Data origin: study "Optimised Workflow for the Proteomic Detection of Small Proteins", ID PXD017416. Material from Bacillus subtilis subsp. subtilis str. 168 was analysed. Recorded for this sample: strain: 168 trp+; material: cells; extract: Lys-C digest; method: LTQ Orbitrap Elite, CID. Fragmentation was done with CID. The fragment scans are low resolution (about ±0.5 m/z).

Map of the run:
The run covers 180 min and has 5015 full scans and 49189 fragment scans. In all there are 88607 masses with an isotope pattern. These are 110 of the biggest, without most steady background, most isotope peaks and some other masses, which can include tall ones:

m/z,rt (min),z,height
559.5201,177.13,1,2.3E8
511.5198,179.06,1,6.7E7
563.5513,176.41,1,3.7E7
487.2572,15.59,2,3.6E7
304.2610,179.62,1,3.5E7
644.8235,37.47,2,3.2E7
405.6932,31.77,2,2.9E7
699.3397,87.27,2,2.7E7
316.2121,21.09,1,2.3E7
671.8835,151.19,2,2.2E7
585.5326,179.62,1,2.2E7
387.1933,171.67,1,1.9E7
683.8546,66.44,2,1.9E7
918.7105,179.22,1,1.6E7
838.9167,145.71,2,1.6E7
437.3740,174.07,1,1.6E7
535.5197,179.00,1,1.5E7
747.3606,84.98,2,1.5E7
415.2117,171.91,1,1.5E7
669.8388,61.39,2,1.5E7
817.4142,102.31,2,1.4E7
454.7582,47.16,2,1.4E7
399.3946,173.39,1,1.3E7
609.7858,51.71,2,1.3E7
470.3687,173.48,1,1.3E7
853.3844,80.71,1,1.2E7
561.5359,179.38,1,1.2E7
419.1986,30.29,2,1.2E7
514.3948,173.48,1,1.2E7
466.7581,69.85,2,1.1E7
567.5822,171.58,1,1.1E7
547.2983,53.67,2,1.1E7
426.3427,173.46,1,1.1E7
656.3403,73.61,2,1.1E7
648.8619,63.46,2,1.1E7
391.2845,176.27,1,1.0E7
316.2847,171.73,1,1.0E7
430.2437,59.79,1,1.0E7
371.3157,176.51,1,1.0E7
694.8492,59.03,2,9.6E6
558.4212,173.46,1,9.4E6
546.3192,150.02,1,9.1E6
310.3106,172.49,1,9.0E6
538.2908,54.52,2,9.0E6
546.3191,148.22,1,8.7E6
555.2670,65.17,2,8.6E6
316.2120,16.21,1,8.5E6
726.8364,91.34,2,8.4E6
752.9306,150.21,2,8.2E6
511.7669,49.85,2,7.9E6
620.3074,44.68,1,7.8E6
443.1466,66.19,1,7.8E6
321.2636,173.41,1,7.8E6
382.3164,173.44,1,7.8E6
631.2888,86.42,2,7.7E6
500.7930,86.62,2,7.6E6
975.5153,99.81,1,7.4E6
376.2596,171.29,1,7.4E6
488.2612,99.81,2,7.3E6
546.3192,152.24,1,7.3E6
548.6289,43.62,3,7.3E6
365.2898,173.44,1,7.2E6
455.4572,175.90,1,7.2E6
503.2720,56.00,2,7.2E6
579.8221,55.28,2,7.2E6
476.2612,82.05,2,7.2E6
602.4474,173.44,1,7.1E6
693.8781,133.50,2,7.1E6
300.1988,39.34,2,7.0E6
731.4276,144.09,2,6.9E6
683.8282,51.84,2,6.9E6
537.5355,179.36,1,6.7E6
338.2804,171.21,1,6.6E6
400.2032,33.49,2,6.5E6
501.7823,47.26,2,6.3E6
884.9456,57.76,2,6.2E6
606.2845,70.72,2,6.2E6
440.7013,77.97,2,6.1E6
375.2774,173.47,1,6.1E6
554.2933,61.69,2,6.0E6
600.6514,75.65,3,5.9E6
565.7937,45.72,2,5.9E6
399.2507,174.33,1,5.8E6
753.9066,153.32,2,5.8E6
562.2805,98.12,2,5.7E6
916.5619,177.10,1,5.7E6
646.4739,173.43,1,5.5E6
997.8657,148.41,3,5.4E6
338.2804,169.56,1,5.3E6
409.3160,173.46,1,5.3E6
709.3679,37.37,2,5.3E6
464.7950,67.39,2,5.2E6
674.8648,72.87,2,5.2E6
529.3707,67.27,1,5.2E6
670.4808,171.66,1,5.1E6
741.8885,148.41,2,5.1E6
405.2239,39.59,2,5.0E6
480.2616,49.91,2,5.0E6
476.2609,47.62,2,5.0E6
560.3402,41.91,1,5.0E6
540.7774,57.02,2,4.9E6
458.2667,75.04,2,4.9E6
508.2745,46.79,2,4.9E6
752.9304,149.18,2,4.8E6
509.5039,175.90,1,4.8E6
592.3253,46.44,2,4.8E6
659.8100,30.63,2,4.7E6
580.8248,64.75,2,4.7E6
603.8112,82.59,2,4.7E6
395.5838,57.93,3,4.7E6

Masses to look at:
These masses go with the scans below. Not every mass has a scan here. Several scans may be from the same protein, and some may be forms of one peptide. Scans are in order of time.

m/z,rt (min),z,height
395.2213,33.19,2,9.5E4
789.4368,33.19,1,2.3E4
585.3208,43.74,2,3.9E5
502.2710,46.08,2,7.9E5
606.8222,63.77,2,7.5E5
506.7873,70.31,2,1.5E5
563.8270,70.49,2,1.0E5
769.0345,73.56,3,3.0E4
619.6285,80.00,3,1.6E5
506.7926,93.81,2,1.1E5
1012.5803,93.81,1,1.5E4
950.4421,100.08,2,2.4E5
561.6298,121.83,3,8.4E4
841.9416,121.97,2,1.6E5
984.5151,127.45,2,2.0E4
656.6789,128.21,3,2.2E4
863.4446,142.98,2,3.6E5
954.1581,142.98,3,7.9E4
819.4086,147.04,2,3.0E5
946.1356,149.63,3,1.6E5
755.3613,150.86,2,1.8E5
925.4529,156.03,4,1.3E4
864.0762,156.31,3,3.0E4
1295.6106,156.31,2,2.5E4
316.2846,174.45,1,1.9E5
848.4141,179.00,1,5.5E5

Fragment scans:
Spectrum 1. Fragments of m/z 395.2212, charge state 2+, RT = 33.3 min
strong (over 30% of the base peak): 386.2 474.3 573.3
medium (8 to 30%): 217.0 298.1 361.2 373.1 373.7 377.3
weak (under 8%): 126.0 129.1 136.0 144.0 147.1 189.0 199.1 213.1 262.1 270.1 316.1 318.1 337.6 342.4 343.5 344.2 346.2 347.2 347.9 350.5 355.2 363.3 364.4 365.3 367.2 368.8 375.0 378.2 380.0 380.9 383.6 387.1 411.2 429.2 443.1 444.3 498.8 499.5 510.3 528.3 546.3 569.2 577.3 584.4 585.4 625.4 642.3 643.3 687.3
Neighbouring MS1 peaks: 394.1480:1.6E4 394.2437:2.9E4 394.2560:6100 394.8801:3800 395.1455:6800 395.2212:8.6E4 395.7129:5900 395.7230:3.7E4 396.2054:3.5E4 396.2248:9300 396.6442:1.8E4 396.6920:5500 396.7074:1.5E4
Sequence: DTVLVDK (prob. 0.99)
Fragment ions:
386.2  precursor-18^2
573.3  y5
474.3  y4
298.1  b3-18
217.0  b2
361.2  y3
189.0  a2
316.1  b3
429.2  b4
262.1  y2
528.3  b5
643.3  b6
147.1  y1
510.3  b5-18

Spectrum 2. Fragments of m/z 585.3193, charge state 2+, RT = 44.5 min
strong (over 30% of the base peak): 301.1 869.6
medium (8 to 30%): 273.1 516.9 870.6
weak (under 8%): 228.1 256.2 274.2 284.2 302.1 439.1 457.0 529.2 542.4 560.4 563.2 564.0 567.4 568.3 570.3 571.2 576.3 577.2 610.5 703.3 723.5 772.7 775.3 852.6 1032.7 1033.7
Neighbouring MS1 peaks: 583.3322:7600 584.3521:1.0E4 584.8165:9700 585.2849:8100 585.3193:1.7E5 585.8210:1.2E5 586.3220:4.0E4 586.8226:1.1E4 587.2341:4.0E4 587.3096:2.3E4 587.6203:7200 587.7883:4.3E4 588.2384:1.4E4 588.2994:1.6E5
Sequence: HYPLVINGEK (prob. 0.99)
Fragment ions:
869.6  y8
301.1  b2
870.6  y8 M+1
273.1  a2
516.9  y9^2
1032.7  y9
576.3  precursor-18^2
1033.7  y9 M+1
560.4  y5
542.4  y5-18
610.5  b5
723.5  b6

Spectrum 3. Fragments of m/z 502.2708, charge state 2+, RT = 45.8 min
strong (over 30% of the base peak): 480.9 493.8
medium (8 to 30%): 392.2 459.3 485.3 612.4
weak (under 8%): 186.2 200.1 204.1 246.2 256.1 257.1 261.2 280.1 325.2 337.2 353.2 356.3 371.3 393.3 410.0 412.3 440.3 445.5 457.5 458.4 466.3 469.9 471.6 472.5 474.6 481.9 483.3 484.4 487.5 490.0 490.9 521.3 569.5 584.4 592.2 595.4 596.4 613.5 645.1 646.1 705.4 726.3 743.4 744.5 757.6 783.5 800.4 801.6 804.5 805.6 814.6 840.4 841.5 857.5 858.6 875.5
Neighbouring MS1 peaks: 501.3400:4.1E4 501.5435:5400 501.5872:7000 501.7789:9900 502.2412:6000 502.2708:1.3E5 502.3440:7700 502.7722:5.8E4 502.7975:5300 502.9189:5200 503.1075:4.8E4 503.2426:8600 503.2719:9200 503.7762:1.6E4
Sequence: [+43.0058]-RVIAEMGGK (prob. 0.90)
Fragment ions:
612.4  b5
392.2  y4
857.5  b8
743.4  b6
595.4  b5-17
592.2  y6
800.4  b7
613.5  b5 M+1
858.6  b8 M+1
261.2  y3
840.4  b8-17
483.3  b4
726.3  b6-17
353.2  y7^2
783.5  b7-17
804.5  y8
412.3  b3
705.4  y7
521.3  y5
393.3  y4 M+1
744.5  b6 M+1
596.4  b5-17 M+1
805.6  y8 M+1
801.6  b7 M+1
841.5  b8-17 M+1

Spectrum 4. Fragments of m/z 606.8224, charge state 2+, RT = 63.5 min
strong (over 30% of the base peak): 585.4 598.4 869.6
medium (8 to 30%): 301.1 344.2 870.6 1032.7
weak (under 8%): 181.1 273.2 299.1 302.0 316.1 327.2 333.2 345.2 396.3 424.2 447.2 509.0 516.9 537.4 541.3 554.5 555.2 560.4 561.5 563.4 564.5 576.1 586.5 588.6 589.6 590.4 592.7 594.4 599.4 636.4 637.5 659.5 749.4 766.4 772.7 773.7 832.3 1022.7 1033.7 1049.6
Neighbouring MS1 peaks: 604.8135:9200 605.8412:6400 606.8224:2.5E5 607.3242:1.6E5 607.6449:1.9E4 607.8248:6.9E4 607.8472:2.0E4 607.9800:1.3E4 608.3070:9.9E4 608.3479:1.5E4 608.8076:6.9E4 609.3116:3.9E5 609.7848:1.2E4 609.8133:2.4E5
Against scan 2, this peptide measures about 43.01 Da heavier. The peaks in common include that scan's y5, y8, y9 and y9^2. Shifted by that mass: that scan's b2 to 344.2.
Sequence: [+43.0058]-HYPLVINGEK (prob. 0.85)
Fragment ions:
869.6  y8
344.2  b2
1032.7  y9
870.6  y8 M+1
1033.7  y9 M+1
560.4  y5
659.5  y6
181.1  b1
447.2  y4
636.4  b5-17
772.7  y7
516.9  y9^2
537.4  b4-17
561.5  y5 M+1
637.5  b5-17 M+1
773.7  y7 M+1

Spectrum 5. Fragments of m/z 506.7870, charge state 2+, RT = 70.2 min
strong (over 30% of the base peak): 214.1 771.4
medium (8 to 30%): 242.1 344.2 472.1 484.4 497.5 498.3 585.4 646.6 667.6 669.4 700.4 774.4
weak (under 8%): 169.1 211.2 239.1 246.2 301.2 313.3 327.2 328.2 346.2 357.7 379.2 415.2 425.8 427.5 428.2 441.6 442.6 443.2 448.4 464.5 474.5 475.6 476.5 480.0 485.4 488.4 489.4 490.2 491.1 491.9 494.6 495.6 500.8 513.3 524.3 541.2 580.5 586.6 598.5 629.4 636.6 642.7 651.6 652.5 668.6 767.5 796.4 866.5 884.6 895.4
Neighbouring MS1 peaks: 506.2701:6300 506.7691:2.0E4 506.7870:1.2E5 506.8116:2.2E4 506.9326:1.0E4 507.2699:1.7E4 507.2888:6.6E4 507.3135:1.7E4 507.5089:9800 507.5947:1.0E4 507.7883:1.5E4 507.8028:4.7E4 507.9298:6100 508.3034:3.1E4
Sequence: [+57.0215]-ALADLPEVK (prob. 0.80)
Fragment ions:
771.4  y7
214.1  a2
700.4  y6
497.5  precursor-18^2
242.1  b2
472.1  y4
585.4  y5
428.2  b4
313.3  b3
767.5  b7
884.6  y8
246.2  y2

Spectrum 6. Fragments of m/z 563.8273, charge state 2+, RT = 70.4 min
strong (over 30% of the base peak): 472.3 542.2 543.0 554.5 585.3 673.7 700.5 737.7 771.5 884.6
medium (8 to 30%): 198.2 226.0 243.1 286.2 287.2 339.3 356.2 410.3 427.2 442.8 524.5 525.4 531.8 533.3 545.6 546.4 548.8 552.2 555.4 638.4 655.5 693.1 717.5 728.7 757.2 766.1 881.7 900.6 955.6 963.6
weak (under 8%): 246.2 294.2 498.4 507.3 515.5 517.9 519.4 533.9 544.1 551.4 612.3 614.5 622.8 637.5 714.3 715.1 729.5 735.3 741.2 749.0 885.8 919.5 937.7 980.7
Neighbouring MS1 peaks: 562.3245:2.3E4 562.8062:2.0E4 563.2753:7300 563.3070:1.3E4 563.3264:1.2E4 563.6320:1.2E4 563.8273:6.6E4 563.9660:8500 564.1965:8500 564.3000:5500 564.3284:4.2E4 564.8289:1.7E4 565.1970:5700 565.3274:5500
Sequence: K[+43.0058]ALADLPEVK (prob. 0.60) / [+43.0058]-KALADLPEVK (prob. 0.30)
Fragment ions (first sequence):
771.5  y7
542.2  b5
700.5  y6
884.6  y8
554.5  precursor-18^2
472.3  y4
543.0  b5 M+1
585.3  y5
339.3  b3-17
638.4  b6-17
442.8  y8^2
356.2  b3
243.1  b2
226.0  b2-17
963.6  b9-17
655.5  b6
410.3  b4-17
955.6  y9
427.2  b4
980.7  b9
885.8  y8 M+1
246.2  y2
637.5  b6-18
735.3  b7-17
937.7  y9-18

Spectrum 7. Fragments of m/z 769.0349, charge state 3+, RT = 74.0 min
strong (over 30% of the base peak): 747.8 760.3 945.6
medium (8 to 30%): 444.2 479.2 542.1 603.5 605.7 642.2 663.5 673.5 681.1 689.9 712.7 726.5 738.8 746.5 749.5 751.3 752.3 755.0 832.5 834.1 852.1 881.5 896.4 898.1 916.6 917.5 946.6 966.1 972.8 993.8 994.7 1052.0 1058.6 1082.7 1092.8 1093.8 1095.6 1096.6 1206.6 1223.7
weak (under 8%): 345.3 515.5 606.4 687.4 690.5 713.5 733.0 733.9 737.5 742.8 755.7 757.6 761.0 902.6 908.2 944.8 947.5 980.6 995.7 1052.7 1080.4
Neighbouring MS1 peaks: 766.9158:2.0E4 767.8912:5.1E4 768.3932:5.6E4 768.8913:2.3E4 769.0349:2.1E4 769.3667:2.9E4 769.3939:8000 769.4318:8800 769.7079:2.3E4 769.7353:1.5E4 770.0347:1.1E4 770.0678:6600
Sequence: [+43.0058]-C[+57.0215]SAGSRAVIHQDVYDEVVEK (prob. 0.80)
Fragment ions:
945.6  b9
1052.0  y19^2
663.5  b12^2
681.1  y11^2
1095.6  y9
852.1  b15^2
946.6  b9 M+1
881.5  y7
966.1  b17^2
832.5  b8
603.5  y5
916.6  b16^2
1223.7  y10
1096.6  y9 M+1
1082.7  b10
1206.6  y10-17
972.8  y17^2
542.1  b10^2
737.5  y12^2
980.6  y8

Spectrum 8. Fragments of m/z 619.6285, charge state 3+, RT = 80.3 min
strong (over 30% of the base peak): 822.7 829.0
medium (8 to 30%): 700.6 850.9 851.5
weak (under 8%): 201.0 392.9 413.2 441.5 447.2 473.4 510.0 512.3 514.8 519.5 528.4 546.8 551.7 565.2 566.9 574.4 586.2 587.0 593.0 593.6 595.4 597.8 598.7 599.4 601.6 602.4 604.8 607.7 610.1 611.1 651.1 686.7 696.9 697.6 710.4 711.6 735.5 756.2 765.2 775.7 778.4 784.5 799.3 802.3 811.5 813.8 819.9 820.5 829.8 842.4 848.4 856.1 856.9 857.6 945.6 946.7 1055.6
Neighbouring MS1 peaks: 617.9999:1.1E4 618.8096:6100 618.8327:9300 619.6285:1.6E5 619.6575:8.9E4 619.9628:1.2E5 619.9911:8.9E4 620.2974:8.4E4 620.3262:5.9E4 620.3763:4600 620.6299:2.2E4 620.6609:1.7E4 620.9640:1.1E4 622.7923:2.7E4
Sequence: TVTYAHEPFTDFTEAK (prob. 0.99)
Fragment ions:
829.0  y14^2
528.4  y9^2
811.5  y7
778.4  y13^2
1055.6  y9
784.5  b7-18
710.4  y6
586.2  y15^3
593.0  y10^2
574.4  b10^2
711.6  y6 M+1

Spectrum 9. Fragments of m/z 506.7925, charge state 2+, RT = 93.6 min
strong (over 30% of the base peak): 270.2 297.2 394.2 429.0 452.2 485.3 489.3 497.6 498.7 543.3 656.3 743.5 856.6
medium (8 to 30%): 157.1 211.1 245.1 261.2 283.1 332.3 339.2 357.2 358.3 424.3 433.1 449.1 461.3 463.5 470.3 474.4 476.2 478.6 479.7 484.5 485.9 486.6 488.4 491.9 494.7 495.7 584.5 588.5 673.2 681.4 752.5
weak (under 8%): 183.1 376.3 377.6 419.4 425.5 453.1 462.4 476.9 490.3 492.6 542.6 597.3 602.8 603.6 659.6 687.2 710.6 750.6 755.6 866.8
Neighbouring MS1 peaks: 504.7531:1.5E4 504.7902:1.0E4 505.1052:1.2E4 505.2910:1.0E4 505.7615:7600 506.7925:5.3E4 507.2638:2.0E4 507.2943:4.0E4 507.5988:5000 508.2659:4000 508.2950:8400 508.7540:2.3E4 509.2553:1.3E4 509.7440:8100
Sequence: [+43.0058]-IISINPANK (prob. 0.90)
Fragment ions:
743.5  y7
543.3  y5
497.6  precursor-18^2
452.2  b4-18
429.0  y4 or y8^2
656.3  y6
856.6  y8
270.2  b2
470.3  b4
357.2  b3
339.2  b3-18
681.4  b6
261.2  y2
332.3  y3
157.1  b1
752.5  b7
584.5  b5
453.1  b4-18 M+1

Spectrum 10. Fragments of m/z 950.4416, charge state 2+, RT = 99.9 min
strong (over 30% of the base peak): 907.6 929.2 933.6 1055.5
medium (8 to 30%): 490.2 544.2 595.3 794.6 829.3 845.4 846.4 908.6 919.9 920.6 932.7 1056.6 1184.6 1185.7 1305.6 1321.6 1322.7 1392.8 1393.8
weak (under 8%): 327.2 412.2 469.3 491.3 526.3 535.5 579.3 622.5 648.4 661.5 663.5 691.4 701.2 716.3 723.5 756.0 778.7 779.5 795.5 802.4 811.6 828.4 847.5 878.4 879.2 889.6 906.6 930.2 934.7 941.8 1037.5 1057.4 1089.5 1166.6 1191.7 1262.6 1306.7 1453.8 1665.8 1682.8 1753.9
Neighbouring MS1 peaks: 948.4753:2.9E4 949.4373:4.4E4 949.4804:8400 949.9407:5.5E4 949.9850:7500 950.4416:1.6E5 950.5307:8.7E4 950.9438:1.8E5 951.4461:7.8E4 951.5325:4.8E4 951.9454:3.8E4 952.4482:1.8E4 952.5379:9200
Relative to scan 8, this peptide measures about 43.00 Da heavier. Recurring here: that scan's y7, y9 and y14^2.
Sequence: [+43.0058]-TVTYAHEPFTDFTEAK (prob. 0.85)
Fragment ions:
1055.5  y9
845.4  b7
1056.6  y9 M+1
1321.6  y11
1184.6  y10
1322.7  y11 M+1
829.3  y14^2
1305.6  b11
846.4  b7 M+1
595.3  y5
1392.8  y12
490.2  b4-18
1185.7  y10 M+1
1393.8  y12 M+1
1166.6  y10-18
716.3  b6
1682.8  b14
327.2  b3-18
878.4  y15^2
661.5  y11^2
1089.5  b9
811.6  y7
1306.7  b11 M+1
491.3  b4-18 M+1
579.3  b5
1753.9  b15
1037.5  y9-18

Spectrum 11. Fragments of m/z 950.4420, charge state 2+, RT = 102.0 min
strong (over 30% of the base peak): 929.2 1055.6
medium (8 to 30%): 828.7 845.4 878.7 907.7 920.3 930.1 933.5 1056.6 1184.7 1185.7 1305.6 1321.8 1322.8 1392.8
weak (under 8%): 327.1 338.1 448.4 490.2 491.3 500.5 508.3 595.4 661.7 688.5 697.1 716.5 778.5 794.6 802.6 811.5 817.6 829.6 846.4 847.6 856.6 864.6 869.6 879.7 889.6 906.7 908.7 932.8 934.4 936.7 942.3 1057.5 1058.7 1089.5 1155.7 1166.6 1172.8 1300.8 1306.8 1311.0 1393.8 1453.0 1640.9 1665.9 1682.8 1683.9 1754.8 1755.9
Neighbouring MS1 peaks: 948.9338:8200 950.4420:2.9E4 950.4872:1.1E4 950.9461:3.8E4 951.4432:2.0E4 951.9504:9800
Same precursor as scan 10, but 2 min later. Recurring here: scan 10's b14, y5, y7, y9, y10, y11, y12 and y15^2.
Sequence: [+43.0058]-TVTYAHEPFTDFTEAK (prob. 0.85)
Fragment ions:
1055.6  y9
845.4  b7
1056.6  y9 M+1
1184.7  y10
1321.8  y11
1322.8  y11 M+1
1305.6  b11
828.7  y14^2
1185.7  y10 M+1
878.7  y15^2
1392.8  y12
716.5  b6
595.4  y5
846.4  b7 M+1
1393.8  y12 M+1
778.5  y13^2
1683.9  b14 M+1
688.5  a6
697.1  y12^2
1166.6  y10-18
1682.8  b14
448.4  y4
1306.8  b11 M+1
1089.5  b9
1172.8  b10-18
817.6  a7
508.3  b4
811.5  y7

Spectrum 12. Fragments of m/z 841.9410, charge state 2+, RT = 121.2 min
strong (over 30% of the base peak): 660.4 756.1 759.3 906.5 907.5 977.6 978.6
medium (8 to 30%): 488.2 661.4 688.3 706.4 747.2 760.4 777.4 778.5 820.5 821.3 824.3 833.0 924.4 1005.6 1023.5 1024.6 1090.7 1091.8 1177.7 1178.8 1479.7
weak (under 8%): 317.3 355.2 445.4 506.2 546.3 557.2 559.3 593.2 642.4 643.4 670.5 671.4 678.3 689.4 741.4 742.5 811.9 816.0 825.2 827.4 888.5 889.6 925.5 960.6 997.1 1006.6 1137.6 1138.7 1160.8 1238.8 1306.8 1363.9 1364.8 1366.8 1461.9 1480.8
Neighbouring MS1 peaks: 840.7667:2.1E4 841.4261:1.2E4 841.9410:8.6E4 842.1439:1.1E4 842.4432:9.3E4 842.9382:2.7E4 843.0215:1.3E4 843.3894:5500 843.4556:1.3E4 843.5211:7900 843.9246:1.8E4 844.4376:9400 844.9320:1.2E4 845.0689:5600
Sequence: TAFGESLAFVNTQLGK (prob. 0.99)
Fragment ions:
906.5  y8
977.6  y9
759.3  y7 or b8-18
660.4  y6
907.5  y8 M+1
756.1  y14^2
978.6  y9 M+1
777.4  b8
1023.5  b10
1177.7  y11
688.3  b7-18
706.4  b7
1090.7  y10
1178.8  y11 M+1
661.4  y6 M+1
1005.6  b10-18
1479.7  b14
833.0  precursor-18^2
778.5  b8 M+1
1091.8  y10 M+1
1024.6  b10 M+1
924.4  b9
488.2  b5-18
642.4  y6-18
546.3  y5
1363.9  y13
888.5  y8-18
1461.9  b14-18
1480.8  b14 M+1
925.5  b9 M+1
742.5  y7-17
678.3  a7
1364.8  y13 M+1
506.2  b5
1006.6  b10-18 M+1
1137.6  b11
1306.8  y12
689.4  b7-18 M+1
741.4  y7-18
1366.8  b13
445.4  y4
593.2  b6
317.3  y3

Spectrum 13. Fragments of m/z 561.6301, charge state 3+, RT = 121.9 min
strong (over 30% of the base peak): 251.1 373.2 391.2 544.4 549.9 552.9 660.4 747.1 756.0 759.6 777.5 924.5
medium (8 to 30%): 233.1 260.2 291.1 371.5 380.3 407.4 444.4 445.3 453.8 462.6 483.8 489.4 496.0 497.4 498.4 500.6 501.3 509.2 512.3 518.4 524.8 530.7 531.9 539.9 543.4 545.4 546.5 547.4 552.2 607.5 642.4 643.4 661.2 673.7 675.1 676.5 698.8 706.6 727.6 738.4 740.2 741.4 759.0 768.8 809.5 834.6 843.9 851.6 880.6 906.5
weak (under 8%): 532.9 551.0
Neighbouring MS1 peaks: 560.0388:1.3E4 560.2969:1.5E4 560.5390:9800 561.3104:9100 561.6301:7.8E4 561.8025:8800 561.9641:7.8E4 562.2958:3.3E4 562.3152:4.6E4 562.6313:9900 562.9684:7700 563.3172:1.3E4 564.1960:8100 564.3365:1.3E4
The same neutral mass as scan 12, at another charge. The peaks in common include scan 12's b7, b8, b9, y6, y8 and y14^2.
Sequence: TAFGESLAFVNTQLGK (prob. 0.99)
Fragment ions:
660.4  y6
756.0  y14^2
924.5  b9
759.6  y7
777.5  b8
906.5  y8
453.8  y8^2 or b9-18^2
512.3  b10^2
489.4  y9^2
706.6  b7
661.2  y6 M+1

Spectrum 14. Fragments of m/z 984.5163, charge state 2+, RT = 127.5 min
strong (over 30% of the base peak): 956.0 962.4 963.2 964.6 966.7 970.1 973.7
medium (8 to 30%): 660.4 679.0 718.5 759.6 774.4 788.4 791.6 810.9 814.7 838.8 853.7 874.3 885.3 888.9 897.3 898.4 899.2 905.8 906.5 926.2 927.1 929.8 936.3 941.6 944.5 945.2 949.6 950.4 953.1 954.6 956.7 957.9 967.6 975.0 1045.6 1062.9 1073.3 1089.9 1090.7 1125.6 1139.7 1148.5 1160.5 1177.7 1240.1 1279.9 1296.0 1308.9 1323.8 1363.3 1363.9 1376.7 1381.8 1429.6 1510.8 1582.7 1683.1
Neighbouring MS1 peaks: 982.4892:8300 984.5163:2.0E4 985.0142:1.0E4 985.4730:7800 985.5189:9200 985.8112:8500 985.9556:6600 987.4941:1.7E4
Relative to scan 13, this peptide measures about 285.15 Da heavier. Recurring here: scan 13's y6, y7 and y8.
Sequence: [+43.0058]-NKTAFGESLAFVNTQLGK (prob. 0.80)
Fragment ions:
1177.7  y11
906.5  y8
660.4  y6
759.6  y7
1510.8  y14
774.4  b7-17
1045.6  b10-17
791.6  y15^2 or b7
1090.7  y10

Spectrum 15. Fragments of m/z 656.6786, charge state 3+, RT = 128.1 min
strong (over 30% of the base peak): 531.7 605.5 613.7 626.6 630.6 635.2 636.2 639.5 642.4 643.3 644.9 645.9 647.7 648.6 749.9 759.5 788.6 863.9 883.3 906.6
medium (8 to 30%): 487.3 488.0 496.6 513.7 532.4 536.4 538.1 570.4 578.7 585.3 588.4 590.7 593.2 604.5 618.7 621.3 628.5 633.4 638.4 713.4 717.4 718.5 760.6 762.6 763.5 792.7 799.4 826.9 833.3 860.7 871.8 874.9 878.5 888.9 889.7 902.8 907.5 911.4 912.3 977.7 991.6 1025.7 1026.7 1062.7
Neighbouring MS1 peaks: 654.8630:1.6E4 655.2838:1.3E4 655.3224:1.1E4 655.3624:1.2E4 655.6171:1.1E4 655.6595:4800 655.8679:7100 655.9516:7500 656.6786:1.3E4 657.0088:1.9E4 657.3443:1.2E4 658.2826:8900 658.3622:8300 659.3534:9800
Relative to scan 13, the neutral mass is about 285.15 Da heavier. Recurring here: that scan's y7 and y8. Shifted by that mass: scan 13's b7 to 991.6 (b9 here), b8 to 1062.7 (b10 here).
Sequence: [+43.0058]-NKTAFGESLAFVNTQLGK (prob. 0.75)
Fragment ions:
906.6  y8
605.5  b5 or b11^2
883.3  b16^2
531.7  b10^2
759.5  y7
588.4  b5-17
1062.7  b10
762.6  b14^2
496.6  b9^2
977.7  y9
826.9  b15^2
760.6  y7 M+1
907.5  y8 M+1
991.6  b9
878.5  b8

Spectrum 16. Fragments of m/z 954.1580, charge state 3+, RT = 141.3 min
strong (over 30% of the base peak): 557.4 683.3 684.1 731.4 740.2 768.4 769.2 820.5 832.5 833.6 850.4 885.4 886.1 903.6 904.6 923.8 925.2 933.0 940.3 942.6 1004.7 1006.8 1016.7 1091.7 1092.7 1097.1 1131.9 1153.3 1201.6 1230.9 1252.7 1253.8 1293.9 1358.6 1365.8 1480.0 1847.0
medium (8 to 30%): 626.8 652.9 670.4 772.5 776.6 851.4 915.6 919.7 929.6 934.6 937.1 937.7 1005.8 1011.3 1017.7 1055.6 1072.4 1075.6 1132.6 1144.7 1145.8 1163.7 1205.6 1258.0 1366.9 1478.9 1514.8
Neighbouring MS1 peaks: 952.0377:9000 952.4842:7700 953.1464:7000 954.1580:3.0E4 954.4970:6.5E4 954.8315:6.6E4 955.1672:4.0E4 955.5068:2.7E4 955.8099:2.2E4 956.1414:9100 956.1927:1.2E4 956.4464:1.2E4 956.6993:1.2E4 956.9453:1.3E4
Sequence: IISINPANK[+43.0058]EEIIGYASTADQELAEK (prob. 0.20) / [+43.0058]-IISINPANKEEIIGYASTADQELAEK (prob. 0.10)
Fragment ions (first sequence):
1252.7  b11
768.4  b14^2
832.5  y7
903.6  y8
1091.7  y10
740.2  b13^2
833.6  y7 M+1
1253.8  b11 M+1
1365.8  b12
885.4  b16^2
1092.7  y10 M+1
1201.6  b22^2
904.6  y8 M+1
1004.7  y9
1072.4  b20^2
1366.9  b12 M+1
1258.0  b23^2
626.8  b11^2
1144.7  y11-18
1478.9  b13

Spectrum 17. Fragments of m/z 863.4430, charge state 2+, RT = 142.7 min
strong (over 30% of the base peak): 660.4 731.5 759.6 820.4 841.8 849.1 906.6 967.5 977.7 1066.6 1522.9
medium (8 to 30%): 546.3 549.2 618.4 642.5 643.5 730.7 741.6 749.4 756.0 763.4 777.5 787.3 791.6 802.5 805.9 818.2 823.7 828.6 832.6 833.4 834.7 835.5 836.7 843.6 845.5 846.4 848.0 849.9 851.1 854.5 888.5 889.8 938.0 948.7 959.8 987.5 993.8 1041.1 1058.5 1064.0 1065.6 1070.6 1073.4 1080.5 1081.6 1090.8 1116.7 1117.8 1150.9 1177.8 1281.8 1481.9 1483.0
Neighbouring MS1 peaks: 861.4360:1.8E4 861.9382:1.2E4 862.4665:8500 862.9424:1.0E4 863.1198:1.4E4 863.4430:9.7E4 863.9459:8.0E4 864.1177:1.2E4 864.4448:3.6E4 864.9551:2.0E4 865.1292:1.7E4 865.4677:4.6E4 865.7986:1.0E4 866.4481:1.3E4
Relative to scan 13, the neutral mass is about 43.00 Da heavier. Recurring here: scan 13's y6, y7, y8 and y14^2. Shifted by that mass: that scan's b7 to 749.4, b8 to 820.4, b9 to 967.5.
Sequence: [+43.0058]-TAFGESLAFVNTQLGK (prob. 0.85)
Fragment ions:
906.6  y8
820.4  b8
660.4  y6
977.7  y9
1066.6  b10
731.5  b7-18
967.5  b9
759.6  y7
1522.9  b14
749.4  b7
791.6  y15^2
618.4  b6-18
642.5  y6-18
549.2  b5
802.5  b8-18
1177.8  y11
546.3  y5
888.5  y8-18
1090.8  y10
1281.8  b12
756.0  y14^2
854.5  precursor-18^2

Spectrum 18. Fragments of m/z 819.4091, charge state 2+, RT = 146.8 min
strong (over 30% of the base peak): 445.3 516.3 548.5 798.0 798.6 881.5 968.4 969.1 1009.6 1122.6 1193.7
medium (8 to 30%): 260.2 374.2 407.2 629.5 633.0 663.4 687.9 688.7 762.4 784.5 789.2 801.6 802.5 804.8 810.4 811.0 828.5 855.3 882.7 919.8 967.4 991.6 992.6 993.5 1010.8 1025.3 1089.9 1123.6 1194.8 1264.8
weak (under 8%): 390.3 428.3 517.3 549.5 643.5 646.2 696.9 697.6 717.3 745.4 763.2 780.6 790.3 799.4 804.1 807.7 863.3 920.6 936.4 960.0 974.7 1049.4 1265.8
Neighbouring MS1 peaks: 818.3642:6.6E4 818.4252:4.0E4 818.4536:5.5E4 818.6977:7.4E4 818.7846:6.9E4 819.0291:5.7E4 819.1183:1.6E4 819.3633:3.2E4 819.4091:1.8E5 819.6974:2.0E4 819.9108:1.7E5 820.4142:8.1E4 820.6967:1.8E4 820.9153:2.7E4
Sequence: [+43.0058]-AMQAALQAFDSWKK (prob. 0.85)
Fragment ions:
1122.6  y9
445.3  b4
1193.7  y10
881.5  y7
516.3  b5
1009.6  y8
548.5  y4
1264.8  y11
992.6  y8-17
762.4  y13^2
1194.8  y10 M+1
1123.6  y9 M+1
663.4  y5
374.2  b3
687.9  y12-18^2
633.0  y11^2
828.5  b8
991.6  y8-18
629.5  b6
993.5  y8-17 M+1
1010.8  y8 M+1
882.7  y7 M+1
696.9  y12^2
549.5  y4 M+1
1265.8  y11 M+1
428.3  b4-17
517.3  b5 M+1

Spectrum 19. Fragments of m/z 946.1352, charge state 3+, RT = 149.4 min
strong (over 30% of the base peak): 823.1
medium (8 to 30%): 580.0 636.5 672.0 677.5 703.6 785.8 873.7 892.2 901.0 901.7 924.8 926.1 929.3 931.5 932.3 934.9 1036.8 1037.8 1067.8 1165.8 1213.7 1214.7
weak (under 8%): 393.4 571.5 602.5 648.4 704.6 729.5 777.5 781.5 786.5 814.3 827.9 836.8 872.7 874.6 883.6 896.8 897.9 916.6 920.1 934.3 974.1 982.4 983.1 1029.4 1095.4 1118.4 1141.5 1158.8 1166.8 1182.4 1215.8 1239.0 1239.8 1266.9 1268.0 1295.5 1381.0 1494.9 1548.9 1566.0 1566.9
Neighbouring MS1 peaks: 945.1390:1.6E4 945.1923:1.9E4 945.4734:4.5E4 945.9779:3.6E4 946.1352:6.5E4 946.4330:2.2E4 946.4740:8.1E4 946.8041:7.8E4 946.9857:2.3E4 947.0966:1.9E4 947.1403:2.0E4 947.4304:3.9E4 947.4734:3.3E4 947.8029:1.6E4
Sequence: [+43.0058]-ARDFDHMLEIANNTEYGLTGALLTK (prob. 0.70)
Fragment ions:
580.0  b9^2
873.7  y9
1036.8  y10
892.2  b15-18^2
901.0  b15^2
1067.8  b18^2
1165.8  y11
785.8  b13^2
672.0  b11^2
636.5  b10^2
703.6  y7
1037.8  y10 M+1
1494.9  y14
836.8  b14^2
1295.5  b23^2
1266.9  y12
1566.0  y15
1182.4  b21^2
874.6  y9 M+1
393.4  b6^2
648.4  b5
1268.0  y12 M+1
916.6  b7
1095.4  y20^2
1166.8  y11 M+1
602.5  y6
1381.0  y13
1566.9  y15 M+1
704.6  y7 M+1

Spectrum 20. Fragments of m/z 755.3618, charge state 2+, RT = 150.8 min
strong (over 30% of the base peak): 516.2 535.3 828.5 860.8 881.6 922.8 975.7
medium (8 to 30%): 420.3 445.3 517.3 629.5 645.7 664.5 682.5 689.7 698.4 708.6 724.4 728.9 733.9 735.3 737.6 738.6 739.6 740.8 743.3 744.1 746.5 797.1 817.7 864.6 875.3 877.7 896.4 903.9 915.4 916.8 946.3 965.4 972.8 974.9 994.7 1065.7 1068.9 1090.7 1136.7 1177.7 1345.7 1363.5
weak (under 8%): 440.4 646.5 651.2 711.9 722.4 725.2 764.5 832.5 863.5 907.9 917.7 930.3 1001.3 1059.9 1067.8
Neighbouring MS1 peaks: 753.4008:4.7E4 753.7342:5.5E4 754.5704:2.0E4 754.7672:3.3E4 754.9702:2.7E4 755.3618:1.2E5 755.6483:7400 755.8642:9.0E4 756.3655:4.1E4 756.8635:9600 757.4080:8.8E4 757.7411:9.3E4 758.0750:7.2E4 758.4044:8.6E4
Compared with scan 18, this peptide measures about 128.09 Da lighter. Recurring here: scan 18's b4, b5, b6 and b8. Moved by the same mass: scan 18's y4 to 420.3 (y3 here), y5 to 535.3 (y4 here), y8 to 881.6 (y7 here), y9 to 994.7 (y8 here), y10 to 1065.7 (y9 here).
Sequence: [+43.0058]-AMQAALQAFDSWK (prob. 0.90)
Fragment ions:
881.6  y7
828.5  b8
516.2  b5
535.3  y4
975.7  b9
445.3  b4
682.5  y5
698.4  y12^2
1345.7  b12-18
994.7  y8
629.5  b6
746.5  precursor-18^2
1065.7  y9
420.3  y3
1177.7  b11
864.6  y7-17
1136.7  y10
517.3  b5 M+1
664.5  y5-18
1090.7  b10
863.5  y7-18

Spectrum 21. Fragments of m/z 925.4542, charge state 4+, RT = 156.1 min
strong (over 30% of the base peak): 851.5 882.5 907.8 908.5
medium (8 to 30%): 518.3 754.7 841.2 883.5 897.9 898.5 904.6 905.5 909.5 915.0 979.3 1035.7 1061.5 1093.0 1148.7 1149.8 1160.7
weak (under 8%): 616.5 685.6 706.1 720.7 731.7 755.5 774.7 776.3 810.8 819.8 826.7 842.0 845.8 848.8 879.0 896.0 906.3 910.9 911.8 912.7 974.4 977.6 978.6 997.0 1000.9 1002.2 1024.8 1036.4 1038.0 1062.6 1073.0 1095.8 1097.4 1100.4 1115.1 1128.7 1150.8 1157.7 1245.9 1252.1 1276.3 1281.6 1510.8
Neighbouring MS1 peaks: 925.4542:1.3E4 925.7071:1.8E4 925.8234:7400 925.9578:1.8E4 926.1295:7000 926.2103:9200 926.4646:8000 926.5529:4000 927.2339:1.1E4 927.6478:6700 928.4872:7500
Sequence: [+43.0058]-FVEVMEEAGLPNGVLNYIPGDGAEIGDFLVEHPK (prob. 0.35)
Fragment ions:
851.5  y24^3
907.8  b7 or y26^3
841.2  y16^2
1148.7  b10
897.9  y17^2
1035.7  b9
979.3  y18^2
1149.8  b10 M+1
518.3  b4
1061.5  y30^3
1093.0  y20^2
978.6  b8
1245.9  b11
1276.3  y24^2

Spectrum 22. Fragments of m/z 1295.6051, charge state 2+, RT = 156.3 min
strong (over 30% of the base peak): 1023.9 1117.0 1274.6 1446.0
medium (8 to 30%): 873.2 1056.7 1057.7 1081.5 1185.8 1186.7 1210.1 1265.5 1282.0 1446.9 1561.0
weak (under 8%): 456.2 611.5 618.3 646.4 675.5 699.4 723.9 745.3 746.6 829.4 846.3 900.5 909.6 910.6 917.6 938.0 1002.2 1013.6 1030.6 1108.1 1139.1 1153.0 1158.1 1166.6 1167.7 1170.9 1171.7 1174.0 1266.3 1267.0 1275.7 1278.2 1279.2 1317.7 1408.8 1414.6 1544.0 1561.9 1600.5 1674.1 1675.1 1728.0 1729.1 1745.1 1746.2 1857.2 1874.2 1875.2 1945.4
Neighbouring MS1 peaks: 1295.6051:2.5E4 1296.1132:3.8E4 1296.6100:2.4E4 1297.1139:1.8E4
Sequence: [+43.0058]-EADADTAEAIDFLEFYARQMLK (prob. 0.85)
Fragment ions:
1274.6  b12-18
1117.0  y19^2
1023.9  y17^2
1446.0  y11
1210.1  y21^2
1561.0  y12
1446.9  y11 M+1
1056.7  y8
1057.7  y8 M+1
1185.8  y9
873.2  y14^2
1282.0  y10-17
1081.5  y18^2
1561.9  y12 M+1
1746.2  y14 M+1
1745.1  y14
1275.7  b12-18 M+1
746.6  y6
1674.1  y13
1544.0  y12-17
1030.6  b10
699.4  b7-18
1874.2  y15
846.3  b8
1675.1  y13 M+1
909.6  y7
1728.0  y14-17
675.5  y5
917.6  b9
646.4  b6
618.3  a6
1729.1  y14-17 M+1

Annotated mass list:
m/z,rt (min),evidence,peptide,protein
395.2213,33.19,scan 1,DTVLVDK,rocA
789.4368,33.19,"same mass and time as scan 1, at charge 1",DTVLVDK,rocA
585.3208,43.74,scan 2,HYPLVINGEK,rocA
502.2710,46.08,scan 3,[+43.0058]-RVIAEMGGK,rocA (or a close relative)
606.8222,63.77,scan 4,[+43.0058]-HYPLVINGEK,rocA
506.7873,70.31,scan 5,[+57.0215]-ALADLPEVK (uncertain),"yitW, if the peptide is right"
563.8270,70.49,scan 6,K[+43.0058]ALADLPEVK (site uncertain),yitW
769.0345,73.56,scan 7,[+43.0058]-C[+57.0215]SAGSRAVIHQDVYDEVVEK (uncertain),"rocA, if the peptide is right"
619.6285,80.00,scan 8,TVTYAHEPFTDFTEAK,rocA
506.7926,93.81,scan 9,[+43.0058]-IISINPANK,rocA
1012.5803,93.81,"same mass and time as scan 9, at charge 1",[+43.0058]-IISINPANK,rocA
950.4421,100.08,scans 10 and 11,[+43.0058]-TVTYAHEPFTDFTEAK,rocA
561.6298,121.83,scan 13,TAFGESLAFVNTQLGK,rocA
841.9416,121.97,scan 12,TAFGESLAFVNTQLGK,rocA
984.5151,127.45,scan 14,[+43.0058]-NKTAFGESLAFVNTQLGK (uncertain),"rocA, if the peptide is right"
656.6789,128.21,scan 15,[+43.0058]-NKTAFGESLAFVNTQLGK (uncertain),"rocA, if the peptide is right"
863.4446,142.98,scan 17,[+43.0058]-TAFGESLAFVNTQLGK,rocA
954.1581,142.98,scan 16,IISINPANK[+43.0058]EEIIGYASTADQELAEK (only a guess),"rocA, if the peptide is right"
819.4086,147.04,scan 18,[+43.0058]-AMQAALQAFDSWKK,rocA
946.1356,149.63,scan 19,[+43.0058]-ARDFDHMLEIANNTEYGLTGALLTK (uncertain),"rocA, if the peptide is right"
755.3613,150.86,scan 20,[+43.0058]-AMQAALQAFDSWK,rocA
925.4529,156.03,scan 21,[+43.0058]-FVEVMEEAGLPNGVLNYIPGDGAEIGDFLVEHPK (only a guess),"rocA, if the peptide is right"
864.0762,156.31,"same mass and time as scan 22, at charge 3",[+43.0058]-EADADTAEAIDFLEFYARQMLK,rocA
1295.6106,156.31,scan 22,[+43.0058]-EADADTAEAIDFLEFYARQMLK,rocA
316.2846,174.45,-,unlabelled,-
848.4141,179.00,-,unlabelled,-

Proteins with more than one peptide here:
- Scans 1, 2, 3, 4, 8, 9, 10, 11, 12, 13, 17, 18, 20 and 22: 9 peptides of 1-pyrroline-5-carboxylate dehydrogenase (rocA, P39634). These scans cover residues 2-17, 20-45, 52-60, 78-91, 129-150 and 282-297 of its 515 residues. 1 of the peptides could also come from a close relative. Scans 7, 14, 15, 16, 19 and 21 may belong here too.